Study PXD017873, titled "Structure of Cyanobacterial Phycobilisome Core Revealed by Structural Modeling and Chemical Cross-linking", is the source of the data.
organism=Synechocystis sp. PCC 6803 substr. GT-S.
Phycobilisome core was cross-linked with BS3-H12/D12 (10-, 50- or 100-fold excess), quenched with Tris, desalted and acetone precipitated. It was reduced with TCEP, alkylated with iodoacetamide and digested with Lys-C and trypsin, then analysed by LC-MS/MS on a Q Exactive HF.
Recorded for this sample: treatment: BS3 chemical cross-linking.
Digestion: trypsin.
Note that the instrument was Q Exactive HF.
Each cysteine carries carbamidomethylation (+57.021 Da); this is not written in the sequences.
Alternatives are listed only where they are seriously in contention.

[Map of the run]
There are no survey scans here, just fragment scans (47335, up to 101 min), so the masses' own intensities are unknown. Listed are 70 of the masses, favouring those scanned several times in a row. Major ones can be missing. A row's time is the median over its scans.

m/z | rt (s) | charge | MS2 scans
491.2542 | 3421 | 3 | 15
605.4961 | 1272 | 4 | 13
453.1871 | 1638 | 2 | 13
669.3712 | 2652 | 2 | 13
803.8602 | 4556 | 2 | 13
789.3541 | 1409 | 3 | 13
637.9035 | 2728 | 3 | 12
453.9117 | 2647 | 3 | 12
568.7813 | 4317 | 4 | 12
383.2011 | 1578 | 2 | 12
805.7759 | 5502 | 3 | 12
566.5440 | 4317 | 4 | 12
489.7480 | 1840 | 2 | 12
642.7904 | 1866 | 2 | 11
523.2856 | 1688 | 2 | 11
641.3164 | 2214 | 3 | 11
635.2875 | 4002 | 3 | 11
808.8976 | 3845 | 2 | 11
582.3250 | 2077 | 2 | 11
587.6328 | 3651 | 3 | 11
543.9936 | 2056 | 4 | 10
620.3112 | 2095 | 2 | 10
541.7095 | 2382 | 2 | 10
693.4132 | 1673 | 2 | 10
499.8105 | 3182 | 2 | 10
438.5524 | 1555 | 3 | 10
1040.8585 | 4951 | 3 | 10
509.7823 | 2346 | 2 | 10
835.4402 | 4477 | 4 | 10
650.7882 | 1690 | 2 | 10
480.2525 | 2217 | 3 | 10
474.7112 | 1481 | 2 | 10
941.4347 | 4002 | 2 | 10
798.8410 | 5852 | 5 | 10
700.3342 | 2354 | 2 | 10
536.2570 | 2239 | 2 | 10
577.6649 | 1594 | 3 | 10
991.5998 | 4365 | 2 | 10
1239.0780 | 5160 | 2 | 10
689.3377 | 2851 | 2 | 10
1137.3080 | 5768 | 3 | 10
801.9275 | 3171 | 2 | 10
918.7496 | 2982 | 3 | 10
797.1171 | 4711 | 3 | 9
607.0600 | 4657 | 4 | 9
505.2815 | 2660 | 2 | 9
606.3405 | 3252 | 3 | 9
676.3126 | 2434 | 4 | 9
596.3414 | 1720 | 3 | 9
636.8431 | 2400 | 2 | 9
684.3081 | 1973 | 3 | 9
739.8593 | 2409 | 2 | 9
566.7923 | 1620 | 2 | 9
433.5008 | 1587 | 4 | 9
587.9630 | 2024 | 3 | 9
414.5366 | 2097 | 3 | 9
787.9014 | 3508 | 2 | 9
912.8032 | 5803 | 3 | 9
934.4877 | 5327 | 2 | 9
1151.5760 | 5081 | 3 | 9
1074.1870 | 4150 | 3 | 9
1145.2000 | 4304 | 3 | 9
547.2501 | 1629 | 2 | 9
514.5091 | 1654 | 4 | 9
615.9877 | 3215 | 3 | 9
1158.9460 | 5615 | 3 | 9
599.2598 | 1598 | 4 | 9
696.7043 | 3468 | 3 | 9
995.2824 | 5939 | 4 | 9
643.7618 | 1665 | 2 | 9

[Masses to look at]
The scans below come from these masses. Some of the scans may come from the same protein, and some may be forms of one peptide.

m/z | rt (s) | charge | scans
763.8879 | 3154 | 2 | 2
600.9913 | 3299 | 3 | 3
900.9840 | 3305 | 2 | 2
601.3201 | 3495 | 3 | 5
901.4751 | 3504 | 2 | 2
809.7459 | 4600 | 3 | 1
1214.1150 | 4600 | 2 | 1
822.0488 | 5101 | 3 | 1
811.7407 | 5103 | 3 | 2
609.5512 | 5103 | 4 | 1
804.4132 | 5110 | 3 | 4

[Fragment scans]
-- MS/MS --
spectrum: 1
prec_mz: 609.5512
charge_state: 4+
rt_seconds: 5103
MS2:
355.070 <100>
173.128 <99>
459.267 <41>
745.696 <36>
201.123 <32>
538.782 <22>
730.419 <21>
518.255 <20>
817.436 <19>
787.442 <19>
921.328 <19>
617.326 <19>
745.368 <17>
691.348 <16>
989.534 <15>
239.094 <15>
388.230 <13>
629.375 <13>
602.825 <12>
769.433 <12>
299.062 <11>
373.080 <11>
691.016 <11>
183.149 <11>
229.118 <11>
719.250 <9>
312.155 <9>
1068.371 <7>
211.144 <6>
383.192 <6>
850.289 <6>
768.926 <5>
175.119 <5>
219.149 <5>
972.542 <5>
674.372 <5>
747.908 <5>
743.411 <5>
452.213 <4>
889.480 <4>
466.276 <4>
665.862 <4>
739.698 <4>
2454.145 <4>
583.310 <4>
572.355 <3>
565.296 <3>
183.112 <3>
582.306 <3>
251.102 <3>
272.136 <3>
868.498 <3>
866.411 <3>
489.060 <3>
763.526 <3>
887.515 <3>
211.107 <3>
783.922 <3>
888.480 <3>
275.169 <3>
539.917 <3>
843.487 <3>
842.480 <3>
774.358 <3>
Suggested sequence: SLYSDEMAFLASPLVGTGIAVNR with an aluminium ion in place of three protons (+23.958 Da) (unlocalised)
Certainty: 0.90
Fragment ions:
m/z 175.119: y1
m/z 388.230: y3
m/z 459.267: y4
m/z 572.355: y5
m/z 629.375: y6
m/z 730.419: y7
m/z 787.442: y8
m/z 201.123: b2
m/z 719.250: b6
m/z 850.289: b7
m/z 921.328: b8
m/z 272.136: y2-17
m/z 769.433: y8-18
m/z 868.498: y9-18
m/z 183.112: b2-18
m/z 173.128: a2

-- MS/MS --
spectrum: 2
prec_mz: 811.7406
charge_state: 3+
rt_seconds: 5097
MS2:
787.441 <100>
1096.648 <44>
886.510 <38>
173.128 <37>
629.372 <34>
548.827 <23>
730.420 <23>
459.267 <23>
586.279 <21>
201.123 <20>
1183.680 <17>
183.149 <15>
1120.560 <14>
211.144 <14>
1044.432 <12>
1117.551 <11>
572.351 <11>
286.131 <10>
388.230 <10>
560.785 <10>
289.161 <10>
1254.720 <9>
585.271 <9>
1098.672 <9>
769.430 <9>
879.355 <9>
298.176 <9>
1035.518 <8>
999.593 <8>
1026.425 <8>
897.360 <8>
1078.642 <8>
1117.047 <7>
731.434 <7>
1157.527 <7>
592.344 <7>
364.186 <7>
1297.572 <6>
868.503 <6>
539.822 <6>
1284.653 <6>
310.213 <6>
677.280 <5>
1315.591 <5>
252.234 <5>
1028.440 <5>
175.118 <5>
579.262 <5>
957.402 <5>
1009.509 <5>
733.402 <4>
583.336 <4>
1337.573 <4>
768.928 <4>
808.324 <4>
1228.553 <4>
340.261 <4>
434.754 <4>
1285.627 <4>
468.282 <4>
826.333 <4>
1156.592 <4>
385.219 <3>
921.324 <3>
Suggested sequence: no reliable match

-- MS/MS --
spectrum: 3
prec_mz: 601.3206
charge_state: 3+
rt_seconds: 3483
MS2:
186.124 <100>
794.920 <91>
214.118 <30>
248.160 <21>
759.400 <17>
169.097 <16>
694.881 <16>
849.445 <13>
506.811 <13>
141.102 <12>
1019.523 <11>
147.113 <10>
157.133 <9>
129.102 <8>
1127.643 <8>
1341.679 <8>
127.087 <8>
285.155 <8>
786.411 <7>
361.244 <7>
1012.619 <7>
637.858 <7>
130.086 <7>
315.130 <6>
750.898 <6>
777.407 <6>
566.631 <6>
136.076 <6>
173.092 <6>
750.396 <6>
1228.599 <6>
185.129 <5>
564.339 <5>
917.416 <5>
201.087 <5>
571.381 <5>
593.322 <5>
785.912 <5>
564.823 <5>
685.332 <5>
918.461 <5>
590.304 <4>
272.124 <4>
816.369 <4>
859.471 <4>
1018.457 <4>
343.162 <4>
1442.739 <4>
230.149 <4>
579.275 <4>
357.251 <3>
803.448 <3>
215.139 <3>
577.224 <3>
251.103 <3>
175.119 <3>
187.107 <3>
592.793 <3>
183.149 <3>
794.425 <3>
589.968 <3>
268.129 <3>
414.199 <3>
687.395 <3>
Suggested sequence: NVAENFN[Deamidated]GDRLPLLTK
Certainty: 0.99
Fragment ions:
m/z 147.113: y1
m/z 248.160: y2
m/z 361.244: y3
m/z 571.381: y5
m/z 1012.619: y9
m/z 506.811: y9^2
m/z 1127.643: y10
m/z 637.858: y11^2
m/z 694.881: y12^2
m/z 759.400: y13^2
m/z 794.920: y14^2
m/z 214.118: b2
m/z 285.155: b3
m/z 414.199: b4
m/z 129.102: y1-18
m/z 130.086: y1-17
m/z 230.149: y2-18
m/z 750.396: y13-18^2
m/z 785.912: y14-18^2
m/z 786.411: y14-17^2
m/z 268.129: b3-17
m/z 186.124: a2
m/z 173.092: int AE-28
m/z 201.087: int AE
m/z 215.139: int LT
m/z 315.130: int AEN
m/z 750.898: y13-18^2 isotope

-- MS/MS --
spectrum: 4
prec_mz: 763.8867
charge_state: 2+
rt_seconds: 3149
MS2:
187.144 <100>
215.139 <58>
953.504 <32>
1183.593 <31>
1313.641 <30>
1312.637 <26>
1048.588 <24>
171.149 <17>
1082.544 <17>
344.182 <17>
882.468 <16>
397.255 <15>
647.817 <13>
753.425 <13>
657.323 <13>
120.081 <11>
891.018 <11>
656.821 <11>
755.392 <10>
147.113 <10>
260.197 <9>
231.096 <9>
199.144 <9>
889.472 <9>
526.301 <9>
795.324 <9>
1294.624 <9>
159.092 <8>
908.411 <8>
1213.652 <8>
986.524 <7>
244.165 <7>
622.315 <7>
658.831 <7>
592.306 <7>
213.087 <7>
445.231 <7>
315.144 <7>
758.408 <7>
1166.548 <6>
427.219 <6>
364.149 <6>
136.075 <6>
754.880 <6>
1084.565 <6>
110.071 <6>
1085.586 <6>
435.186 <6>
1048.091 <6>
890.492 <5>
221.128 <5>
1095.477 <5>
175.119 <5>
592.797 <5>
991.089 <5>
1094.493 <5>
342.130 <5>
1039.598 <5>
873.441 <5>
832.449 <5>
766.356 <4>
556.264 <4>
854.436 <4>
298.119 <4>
Suggested sequence: TLETEAENLEHLK
Certainty: 0.99
Fragment ions:
m/z 147.113: y1
m/z 260.197: y2
m/z 397.255: y3
m/z 526.301: y4
m/z 753.425: y6
m/z 882.468: y7
m/z 953.504: y8
m/z 1082.544: y9
m/z 1183.593: y10
m/z 592.306: y10^2
m/z 1312.637: y11
m/z 656.821: y11^2
m/z 215.139: b2
m/z 344.182: b3
m/z 445.231: b4
m/z 1294.624: y11-18
m/z 647.817: y11-18^2
m/z 427.219: b4-18
m/z 556.264: b5-18
m/z 187.144: a2
m/z 754.880: precursor-18^2
m/z 213.087: int ET-18
m/z 231.096: int ET
m/z 110.071: imm. H
m/z 657.323: y11^2 isotope
m/z 1313.641: y11 isotope

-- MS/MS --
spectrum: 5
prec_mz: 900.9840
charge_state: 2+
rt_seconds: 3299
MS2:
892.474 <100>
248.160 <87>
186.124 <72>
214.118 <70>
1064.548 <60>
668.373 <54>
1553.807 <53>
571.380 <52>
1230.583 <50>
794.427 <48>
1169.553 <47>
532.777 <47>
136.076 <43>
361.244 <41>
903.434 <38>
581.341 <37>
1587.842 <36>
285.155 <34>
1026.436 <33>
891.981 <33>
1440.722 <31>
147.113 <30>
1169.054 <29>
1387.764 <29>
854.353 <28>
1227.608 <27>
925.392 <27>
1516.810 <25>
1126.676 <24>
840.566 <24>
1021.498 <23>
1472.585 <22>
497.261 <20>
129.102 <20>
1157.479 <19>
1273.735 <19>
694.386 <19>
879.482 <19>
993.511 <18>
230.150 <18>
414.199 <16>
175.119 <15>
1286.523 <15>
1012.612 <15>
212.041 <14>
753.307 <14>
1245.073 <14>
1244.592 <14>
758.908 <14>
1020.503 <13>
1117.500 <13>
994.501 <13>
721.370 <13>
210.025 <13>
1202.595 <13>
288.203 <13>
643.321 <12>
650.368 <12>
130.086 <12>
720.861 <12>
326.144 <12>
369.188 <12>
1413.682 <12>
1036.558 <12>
Compared with scan 3, the neutral mass is about 0.99 Da lighter. Recurring here: that scan's b2, b3, b4, y1, y2, y3, y5 and y9. Moved by the same mass, divided by the ion's charge: that scan's y12^2 to 694.386, y13^2 to 758.908, y14^2 to 794.427.
Suggested sequence: NVAENFNGDRLPLLTK
Certainty: 0.99
Fragment ions:
m/z 147.113: y1
m/z 248.160: y2
m/z 361.244: y3
m/z 571.380: y5
m/z 840.566: y7
m/z 1012.612: y9
m/z 1273.735: y11
m/z 1387.764: y12
m/z 694.386: y12^2
m/z 1516.810: y13
m/z 758.908: y13^2
m/z 1587.842: y14
m/z 794.427: y14^2
m/z 214.118: b2
m/z 285.155: b3
m/z 414.199: b4
m/z 1117.500: b10
m/z 1230.583: b11
m/z 1440.722: b13
m/z 720.861: b13^2
m/z 1553.807: b14
m/z 129.102: y1-18
m/z 130.086: y1-17
m/z 230.150: y2-18
m/z 186.124: a2
m/z 1202.595: a11
m/z 891.981: precursor-18^2
m/z 892.474: precursor-17^2
m/z 721.370: b13^2 isotope

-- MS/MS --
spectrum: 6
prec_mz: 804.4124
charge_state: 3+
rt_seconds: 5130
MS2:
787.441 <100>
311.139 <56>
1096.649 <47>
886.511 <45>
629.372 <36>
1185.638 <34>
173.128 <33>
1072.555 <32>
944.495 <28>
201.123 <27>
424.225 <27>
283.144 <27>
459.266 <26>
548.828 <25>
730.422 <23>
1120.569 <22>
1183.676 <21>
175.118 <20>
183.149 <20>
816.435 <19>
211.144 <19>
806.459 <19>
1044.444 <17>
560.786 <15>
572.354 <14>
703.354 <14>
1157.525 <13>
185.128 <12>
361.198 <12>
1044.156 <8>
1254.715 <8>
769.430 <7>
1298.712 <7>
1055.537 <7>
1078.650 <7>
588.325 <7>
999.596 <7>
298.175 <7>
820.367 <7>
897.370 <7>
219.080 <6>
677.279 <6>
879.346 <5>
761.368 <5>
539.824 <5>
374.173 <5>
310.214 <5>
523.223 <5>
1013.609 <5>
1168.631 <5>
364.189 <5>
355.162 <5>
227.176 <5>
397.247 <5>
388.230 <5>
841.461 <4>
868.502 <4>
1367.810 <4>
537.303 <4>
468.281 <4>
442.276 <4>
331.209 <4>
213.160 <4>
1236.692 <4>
Against scan 1, the neutral mass is about 23.96 Da lighter. Recurring here: scan 1's b2, y1, y3, y4, y5, y6, y7 and y8. Shifted by that mass: that scan's b8 to 897.370.
Suggested sequence: SLYSDEMAFLASPLVGTGIAVNR
Certainty: 0.99
Fragment ions:
m/z 175.118: y1
m/z 388.230: y3
m/z 459.266: y4
m/z 572.354: y5
m/z 629.372: y6
m/z 730.422: y7
m/z 787.441: y8
m/z 886.511: y9
m/z 999.596: y10
m/z 1096.649: y11
m/z 548.828: y11^2
m/z 1183.676: y12
m/z 1254.715: y13
m/z 1367.810: y14
m/z 201.123: b2
m/z 364.189: b3
m/z 897.370: b8
m/z 1044.444: b9
m/z 1157.525: b10
m/z 769.430: y8-18
m/z 868.502: y9-18
m/z 1078.650: y11-18
m/z 539.824: y11-18^2
m/z 1236.692: y13-18
m/z 677.279: b6-18
m/z 879.346: b8-18
m/z 173.128: a2
m/z 183.149: int PL-28
m/z 185.128: int LA
m/z 211.144: int PL
m/z 213.160: int LV
m/z 298.175: int SPL
m/z 310.214: int PLV
m/z 397.247: int SPLV
m/z 468.281: int PLVGT

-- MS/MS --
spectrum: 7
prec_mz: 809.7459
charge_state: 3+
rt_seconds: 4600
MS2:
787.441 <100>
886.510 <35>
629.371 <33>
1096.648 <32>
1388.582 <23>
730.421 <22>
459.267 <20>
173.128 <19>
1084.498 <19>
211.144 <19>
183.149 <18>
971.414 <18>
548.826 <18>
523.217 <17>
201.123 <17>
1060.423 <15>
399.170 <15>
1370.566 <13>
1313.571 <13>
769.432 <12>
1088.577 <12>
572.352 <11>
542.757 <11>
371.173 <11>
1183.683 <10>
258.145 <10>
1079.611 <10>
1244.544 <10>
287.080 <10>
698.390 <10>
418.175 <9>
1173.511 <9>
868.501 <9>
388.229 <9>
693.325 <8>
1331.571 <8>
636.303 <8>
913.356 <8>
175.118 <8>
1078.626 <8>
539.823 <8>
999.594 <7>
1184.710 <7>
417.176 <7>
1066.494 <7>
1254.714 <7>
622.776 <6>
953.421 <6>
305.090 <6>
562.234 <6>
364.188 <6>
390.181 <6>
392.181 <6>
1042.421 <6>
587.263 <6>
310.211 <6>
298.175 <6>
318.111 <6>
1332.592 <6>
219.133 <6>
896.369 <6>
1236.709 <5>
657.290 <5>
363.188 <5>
Relative to scan 6, the neutral mass is about 16.00 Da heavier. Recurring here: that scan's y7, y8, y9, y10, y11, y11^2, y12 and y13. Shifted by that mass: scan 6's b8 to 913.356, b9 to 1060.423, b10 to 1173.511.
Suggested sequence: SLYSDEM[Oxidation]AFLASPLVGTGIAVNR
Certainty: 0.99
Fragment ions:
m/z 175.118: y1
m/z 388.229: y3
m/z 459.267: y4
m/z 572.352: y5
m/z 629.371: y6
m/z 730.421: y7
m/z 787.441: y8
m/z 886.510: y9
m/z 999.594: y10
m/z 1096.648: y11
m/z 548.826: y11^2
m/z 1183.683: y12
m/z 1254.714: y13
m/z 201.123: b2
m/z 364.188: b3
m/z 913.356: b8
m/z 1060.423: b9
m/z 1173.511: b10
m/z 1244.544: b11
m/z 1331.571: b12
m/z 769.432: y8-18
m/z 868.501: y9-18
m/z 1078.626: y11-18
m/z 1079.611: y11-17
m/z 539.823: y11-18^2
m/z 1236.709: y13-18
m/z 1042.421: b9-18
m/z 1313.571: b12-18
m/z 173.128: a2
m/z 183.149: int PL-28
m/z 211.144: int PL
m/z 258.145: int VGT
m/z 298.175: int SPL
m/z 310.211: int PLV

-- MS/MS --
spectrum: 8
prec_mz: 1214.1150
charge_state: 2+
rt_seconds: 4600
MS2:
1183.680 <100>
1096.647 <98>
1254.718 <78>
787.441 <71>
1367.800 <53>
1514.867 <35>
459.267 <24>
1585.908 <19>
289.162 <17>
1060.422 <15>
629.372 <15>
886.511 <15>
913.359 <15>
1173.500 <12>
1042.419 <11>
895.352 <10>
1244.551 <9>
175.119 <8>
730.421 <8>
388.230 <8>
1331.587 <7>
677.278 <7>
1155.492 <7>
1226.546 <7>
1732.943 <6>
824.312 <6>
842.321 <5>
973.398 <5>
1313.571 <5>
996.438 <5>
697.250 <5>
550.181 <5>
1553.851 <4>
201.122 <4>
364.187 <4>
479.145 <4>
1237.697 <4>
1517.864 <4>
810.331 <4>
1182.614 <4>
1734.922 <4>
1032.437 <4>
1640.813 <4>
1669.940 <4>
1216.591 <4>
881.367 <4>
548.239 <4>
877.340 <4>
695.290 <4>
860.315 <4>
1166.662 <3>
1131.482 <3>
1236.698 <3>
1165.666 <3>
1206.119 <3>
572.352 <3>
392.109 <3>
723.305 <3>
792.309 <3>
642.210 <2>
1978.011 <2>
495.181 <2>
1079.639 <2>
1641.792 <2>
Same neutral mass as scan 7, at another charge and at about the same time. Shared peaks include scan 7's y5, y6, y7, y8, y9, y11, y12 and y13.
Suggested sequence: SLYSDEM[Oxidation]AFLASPLVGTGIAVNR
Certainty: 0.99
Fragment ions:
m/z 175.119: y1
m/z 289.162: y2
m/z 388.230: y3
m/z 459.267: y4
m/z 572.352: y5
m/z 629.372: y6
m/z 730.421: y7
m/z 787.441: y8
m/z 886.511: y9
m/z 1096.647: y11
m/z 1183.680: y12
m/z 1254.718: y13
m/z 1367.800: y14
m/z 1514.867: y15
m/z 1585.908: y16
m/z 1732.943: y17
m/z 201.122: b2
m/z 364.187: b3
m/z 695.290: b6
m/z 842.321: b7
m/z 913.359: b8
m/z 1060.422: b9
m/z 1244.551: b11
m/z 1331.587: b12
m/z 1165.666: y12-18
m/z 1166.662: y12-17
m/z 1236.698: y13-18
m/z 1237.697: y13-17
m/z 548.239: b5-18
m/z 677.278: b6-18
m/z 824.312: b7-18
m/z 895.352: b8-18
m/z 1042.419: b9-18
m/z 1226.546: b11-18
m/z 1313.571: b12-18
m/z 1032.437: a9
m/z 392.109: int DEM[Oxidation]
m/z 479.145: int SDEM[Oxidation]

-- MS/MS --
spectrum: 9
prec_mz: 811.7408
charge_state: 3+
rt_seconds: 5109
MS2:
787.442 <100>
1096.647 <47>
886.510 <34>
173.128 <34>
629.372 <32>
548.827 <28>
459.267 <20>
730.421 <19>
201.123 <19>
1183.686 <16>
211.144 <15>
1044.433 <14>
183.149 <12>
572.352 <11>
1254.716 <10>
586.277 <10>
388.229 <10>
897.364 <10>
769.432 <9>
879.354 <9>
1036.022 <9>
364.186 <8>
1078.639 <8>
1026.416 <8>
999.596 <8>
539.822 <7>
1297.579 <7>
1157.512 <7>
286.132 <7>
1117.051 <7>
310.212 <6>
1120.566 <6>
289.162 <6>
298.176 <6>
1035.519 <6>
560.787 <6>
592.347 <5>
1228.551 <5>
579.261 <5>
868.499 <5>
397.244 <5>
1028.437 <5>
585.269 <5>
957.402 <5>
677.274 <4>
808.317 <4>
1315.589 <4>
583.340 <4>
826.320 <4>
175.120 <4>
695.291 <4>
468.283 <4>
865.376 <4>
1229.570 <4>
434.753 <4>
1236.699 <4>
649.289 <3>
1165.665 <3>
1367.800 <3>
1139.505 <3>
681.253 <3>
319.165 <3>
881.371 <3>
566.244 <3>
Suggested sequence: unidentified

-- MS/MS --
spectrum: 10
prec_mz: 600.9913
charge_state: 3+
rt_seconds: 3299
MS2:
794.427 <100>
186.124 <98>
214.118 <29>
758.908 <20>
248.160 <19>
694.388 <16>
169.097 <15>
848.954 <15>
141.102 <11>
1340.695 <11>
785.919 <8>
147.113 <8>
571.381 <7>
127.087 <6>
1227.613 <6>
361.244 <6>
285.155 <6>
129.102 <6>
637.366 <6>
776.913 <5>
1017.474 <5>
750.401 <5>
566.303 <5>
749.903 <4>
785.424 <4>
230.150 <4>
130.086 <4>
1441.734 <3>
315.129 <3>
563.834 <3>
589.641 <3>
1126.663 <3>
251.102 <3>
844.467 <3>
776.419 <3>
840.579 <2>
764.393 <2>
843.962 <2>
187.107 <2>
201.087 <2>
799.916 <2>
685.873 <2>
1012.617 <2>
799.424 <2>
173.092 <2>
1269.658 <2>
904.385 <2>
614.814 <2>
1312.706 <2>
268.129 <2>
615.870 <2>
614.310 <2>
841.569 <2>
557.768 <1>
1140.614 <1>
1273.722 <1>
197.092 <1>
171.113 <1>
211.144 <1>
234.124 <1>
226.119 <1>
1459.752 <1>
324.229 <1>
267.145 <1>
Same neutral mass as scan 5, at another charge and at about the same time. Recurring here: that scan's y2, y3, y5, y9, y11, y12^2, y13^2 and y14^2.
Suggested sequence: NVAENFNGDRLPLLTK
Certainty: 0.99
Fragment ions:
m/z 147.113: y1
m/z 248.160: y2
m/z 361.244: y3
m/z 571.381: y5
m/z 1012.617: y9
m/z 1126.663: y10
m/z 563.834: y10^2
m/z 1273.722: y11
m/z 637.366: y11^2
m/z 694.388: y12^2
m/z 758.908: y13^2
m/z 794.427: y14^2
m/z 843.962: y15^2
m/z 214.118: b2
m/z 285.155: b3
m/z 129.102: y1-18
m/z 130.086: y1-17
m/z 230.150: y2-18
m/z 685.873: y12-17^2
m/z 749.903: y13-18^2
m/z 750.401: y13-17^2
m/z 785.424: y14-18^2
m/z 785.919: y14-17^2
m/z 197.092: b2-17
m/z 267.145: b3-18
m/z 268.129: b3-17
m/z 186.124: a2
m/z 171.113: int VA
m/z 173.092: int AE-28
m/z 201.087: int AE
m/z 211.144: int LP
m/z 315.129: int AEN
m/z 324.229: int LPL
m/z 844.467: y15^2 isotope

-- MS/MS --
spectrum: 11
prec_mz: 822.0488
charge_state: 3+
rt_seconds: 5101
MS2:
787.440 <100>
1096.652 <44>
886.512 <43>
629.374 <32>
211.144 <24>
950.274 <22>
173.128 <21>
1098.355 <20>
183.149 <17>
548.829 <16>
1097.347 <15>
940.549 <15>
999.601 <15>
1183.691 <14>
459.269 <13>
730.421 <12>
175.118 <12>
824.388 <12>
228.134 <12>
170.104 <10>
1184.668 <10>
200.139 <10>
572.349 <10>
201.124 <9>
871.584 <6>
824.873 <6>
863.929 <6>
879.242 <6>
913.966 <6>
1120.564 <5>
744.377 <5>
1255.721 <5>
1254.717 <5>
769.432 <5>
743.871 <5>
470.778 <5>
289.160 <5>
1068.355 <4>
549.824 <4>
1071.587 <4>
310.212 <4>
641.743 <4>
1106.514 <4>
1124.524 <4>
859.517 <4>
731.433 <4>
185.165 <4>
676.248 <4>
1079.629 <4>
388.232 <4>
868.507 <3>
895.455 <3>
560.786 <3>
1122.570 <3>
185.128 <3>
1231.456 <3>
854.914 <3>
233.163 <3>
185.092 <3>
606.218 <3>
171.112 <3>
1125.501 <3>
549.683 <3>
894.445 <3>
Against scan 6, the neutral mass is about 52.91 Da heavier. Recurring here: that scan's y7, y8, y9, y10, y11, y11^2, y12 and y13. Shifted by that mass: scan 6's b8 to 950.274, b9 to 1097.347.
Suggested sequence: SLYSDEMAFLASPLVGTGIAVNR and an iron(III) ion in place of three protons (+52.911 Da), position not fixed by the fragments
Certainty: 0.90
Fragment ions:
m/z 175.118: y1
m/z 289.160: y2
m/z 388.232: y3
m/z 459.269: y4
m/z 572.349: y5
m/z 629.374: y6
m/z 730.421: y7
m/z 787.440: y8
m/z 886.512: y9
m/z 999.601: y10
m/z 1096.652: y11
m/z 548.829: y11^2
m/z 1183.691: y12
m/z 1254.717: y13
m/z 201.124: b2
m/z 879.242: b7
m/z 950.274: b8
m/z 1097.347: b9
m/z 769.432: y8-18
m/z 868.507: y9-18
m/z 1079.629: y11-17
m/z 173.128: a2
m/z 171.112: int GI
m/z 183.149: int PL-28
m/z 185.092: int SP
m/z 185.128: int LA
m/z 211.144: int PL
m/z 310.212: int PLV
m/z 1098.355: b9 isotope
m/z 1255.721: y13 isotope

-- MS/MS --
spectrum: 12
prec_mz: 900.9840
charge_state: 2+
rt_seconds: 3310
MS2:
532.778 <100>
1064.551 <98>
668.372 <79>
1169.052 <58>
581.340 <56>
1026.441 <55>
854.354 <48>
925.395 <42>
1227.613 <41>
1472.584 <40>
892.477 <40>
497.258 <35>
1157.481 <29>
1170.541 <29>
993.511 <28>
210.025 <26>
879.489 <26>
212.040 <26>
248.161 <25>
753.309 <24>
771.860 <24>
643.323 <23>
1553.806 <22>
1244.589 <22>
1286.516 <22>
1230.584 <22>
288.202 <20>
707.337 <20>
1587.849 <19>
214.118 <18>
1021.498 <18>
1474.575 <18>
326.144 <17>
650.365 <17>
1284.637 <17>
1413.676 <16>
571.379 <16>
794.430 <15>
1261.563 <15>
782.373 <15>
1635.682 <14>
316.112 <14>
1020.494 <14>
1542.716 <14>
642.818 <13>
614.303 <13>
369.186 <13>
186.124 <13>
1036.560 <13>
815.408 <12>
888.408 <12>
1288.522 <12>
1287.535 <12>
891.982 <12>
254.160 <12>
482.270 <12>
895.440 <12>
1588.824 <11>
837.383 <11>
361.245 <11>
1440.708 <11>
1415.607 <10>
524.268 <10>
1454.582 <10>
The same precursor as scan 5 and at about the same time. Shared peaks include that scan's b2, b11, b14, y2, y3, y5, y14 and y14^2.
Suggested sequence: NVAENFNGDRLPLLTK
Certainty: 0.90
Fragment ions:
m/z 248.161: y2
m/z 361.245: y3
m/z 571.379: y5
m/z 1587.849: y14
m/z 794.430: y14^2
m/z 214.118: b2
m/z 1230.584: b11
m/z 1553.806: b14
m/z 186.124: a2
m/z 891.982: precursor-18^2
m/z 892.477: precursor-17^2

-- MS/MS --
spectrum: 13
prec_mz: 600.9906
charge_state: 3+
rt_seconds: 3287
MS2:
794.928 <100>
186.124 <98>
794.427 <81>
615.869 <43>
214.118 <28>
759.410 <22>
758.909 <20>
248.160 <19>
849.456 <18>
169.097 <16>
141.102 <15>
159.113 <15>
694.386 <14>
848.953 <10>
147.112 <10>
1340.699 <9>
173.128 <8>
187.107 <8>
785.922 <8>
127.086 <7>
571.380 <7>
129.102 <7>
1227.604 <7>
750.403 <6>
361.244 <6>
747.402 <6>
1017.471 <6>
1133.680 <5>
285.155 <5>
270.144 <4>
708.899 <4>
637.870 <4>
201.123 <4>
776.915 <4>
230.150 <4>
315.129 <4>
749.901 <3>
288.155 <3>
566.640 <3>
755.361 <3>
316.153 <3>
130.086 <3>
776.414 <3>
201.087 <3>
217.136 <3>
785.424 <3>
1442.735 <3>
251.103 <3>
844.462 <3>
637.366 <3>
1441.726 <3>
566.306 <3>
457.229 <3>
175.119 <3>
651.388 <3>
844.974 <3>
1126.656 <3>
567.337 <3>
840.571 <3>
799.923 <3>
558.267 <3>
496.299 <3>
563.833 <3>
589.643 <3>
The same precursor as scan 10 and at about the same time. The peaks in common include scan 10's y3, y5, y10, y10^2, y11^2, y12^2, y13^2 and y14^2.
Suggested sequence: NVAENFNGDRLPLLTK
Certainty: 0.99
Fragment ions:
m/z 147.112: y1
m/z 248.160: y2
m/z 361.244: y3
m/z 571.380: y5
m/z 840.571: y7
m/z 1126.656: y10
m/z 563.833: y10^2
m/z 637.366: y11^2
m/z 694.386: y12^2
m/z 758.909: y13^2
m/z 794.427: y14^2
m/z 214.118: b2
m/z 285.155: b3
m/z 129.102: y1-18
m/z 130.086: y1-17
m/z 230.150: y2-18
m/z 749.901: y13-18^2
m/z 785.424: y14-18^2
m/z 186.124: a2
m/z 201.087: int AE
m/z 315.129: int AEN
m/z 637.870: y11^2 isotope
m/z 750.403: y13-18^2 isotope
m/z 759.410: y13^2 isotope
m/z 794.928: y14^2 isotope

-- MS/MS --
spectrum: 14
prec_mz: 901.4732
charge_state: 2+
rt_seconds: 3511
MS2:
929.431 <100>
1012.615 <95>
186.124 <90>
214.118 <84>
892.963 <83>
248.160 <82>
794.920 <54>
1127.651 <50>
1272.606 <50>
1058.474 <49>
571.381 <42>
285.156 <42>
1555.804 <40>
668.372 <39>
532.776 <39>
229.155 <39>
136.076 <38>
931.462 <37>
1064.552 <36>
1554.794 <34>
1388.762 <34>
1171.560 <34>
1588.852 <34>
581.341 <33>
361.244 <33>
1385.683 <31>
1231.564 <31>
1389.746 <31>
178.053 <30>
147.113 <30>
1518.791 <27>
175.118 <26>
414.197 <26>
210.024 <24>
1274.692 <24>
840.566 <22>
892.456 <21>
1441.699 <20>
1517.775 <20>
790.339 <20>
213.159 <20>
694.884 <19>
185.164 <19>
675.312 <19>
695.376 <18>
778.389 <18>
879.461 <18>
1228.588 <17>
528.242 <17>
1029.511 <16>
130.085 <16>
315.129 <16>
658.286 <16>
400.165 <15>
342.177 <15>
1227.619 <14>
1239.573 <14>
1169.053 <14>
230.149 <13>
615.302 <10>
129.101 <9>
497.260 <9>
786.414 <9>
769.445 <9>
Same neutral mass as scan 3, in a different charge state and at about the same time. Recurring here: scan 3's y1, y2, y3, y5, y9, y10, y12^2 and y14^2.
Suggested sequence: NVAENFN[Deamidated]GDRLPLLTK
Certainty: 0.99
Fragment ions:
m/z 147.113: y1
m/z 248.160: y2
m/z 361.244: y3
m/z 571.381: y5
m/z 840.566: y7
m/z 1012.615: y9
m/z 1127.651: y10
m/z 1274.692: y11
m/z 1388.762: y12
m/z 694.884: y12^2
m/z 1517.775: y13
m/z 1588.852: y14
m/z 794.920: y14^2
m/z 214.118: b2
m/z 285.156: b3
m/z 414.197: b4
m/z 528.242: b5
m/z 675.312: b6
m/z 790.339: b7
m/z 1231.564: b11
m/z 1441.699: b13
m/z 1554.794: b14
m/z 129.101: y1-18
m/z 130.085: y1-17
m/z 230.149: y2-18
m/z 786.414: y14-17^2
m/z 658.286: b6-17
m/z 186.124: a2
m/z 892.456: precursor-18^2
m/z 892.963: precursor-17^2
m/z 315.129: int AEN
m/z 1518.791: y13 isotope
m/z 1555.804: b14 isotope

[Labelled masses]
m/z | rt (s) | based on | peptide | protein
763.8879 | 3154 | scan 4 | TLETEAENLEHLK | sll1526
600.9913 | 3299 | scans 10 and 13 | NVAENFNGDRLPLLTK | sll1526
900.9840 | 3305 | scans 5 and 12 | NVAENFNGDRLPLLTK | sll1526
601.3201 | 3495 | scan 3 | NVAENFN[Deamidated]GDRLPLLTK | sll1526
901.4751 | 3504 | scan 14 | NVAENFN[Deamidated]GDRLPLLTK | sll1526
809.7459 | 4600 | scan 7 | SLYSDEM[Oxidation]AFLASPLVGTGIAVNR | sll1526
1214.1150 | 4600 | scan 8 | SLYSDEM[Oxidation]AFLASPLVGTGIAVNR | sll1526
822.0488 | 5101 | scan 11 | SLYSDEMAFLASPLVGTGIAVNR with an iron(III) ion in place of three protons (+52.911 Da); the site is not settled | sll1526
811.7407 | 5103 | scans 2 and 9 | unknown | -
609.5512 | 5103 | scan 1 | SLYSDEMAFLASPLVGTGIAVNR + an aluminium ion in place of three protons (+23.958 Da) (site open) | sll1526
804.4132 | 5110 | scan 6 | SLYSDEMAFLASPLVGTGIAVNR | sll1526

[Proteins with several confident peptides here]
- Scans 1, 3, 4, 5, 6, 7, 8, 10, 11, 12, 13 and 14: 3 peptides of Uncharacterized protein sll1526 (sll1526, P74360). These scans cover residues 416-438 and 474-502 of its 506 residues.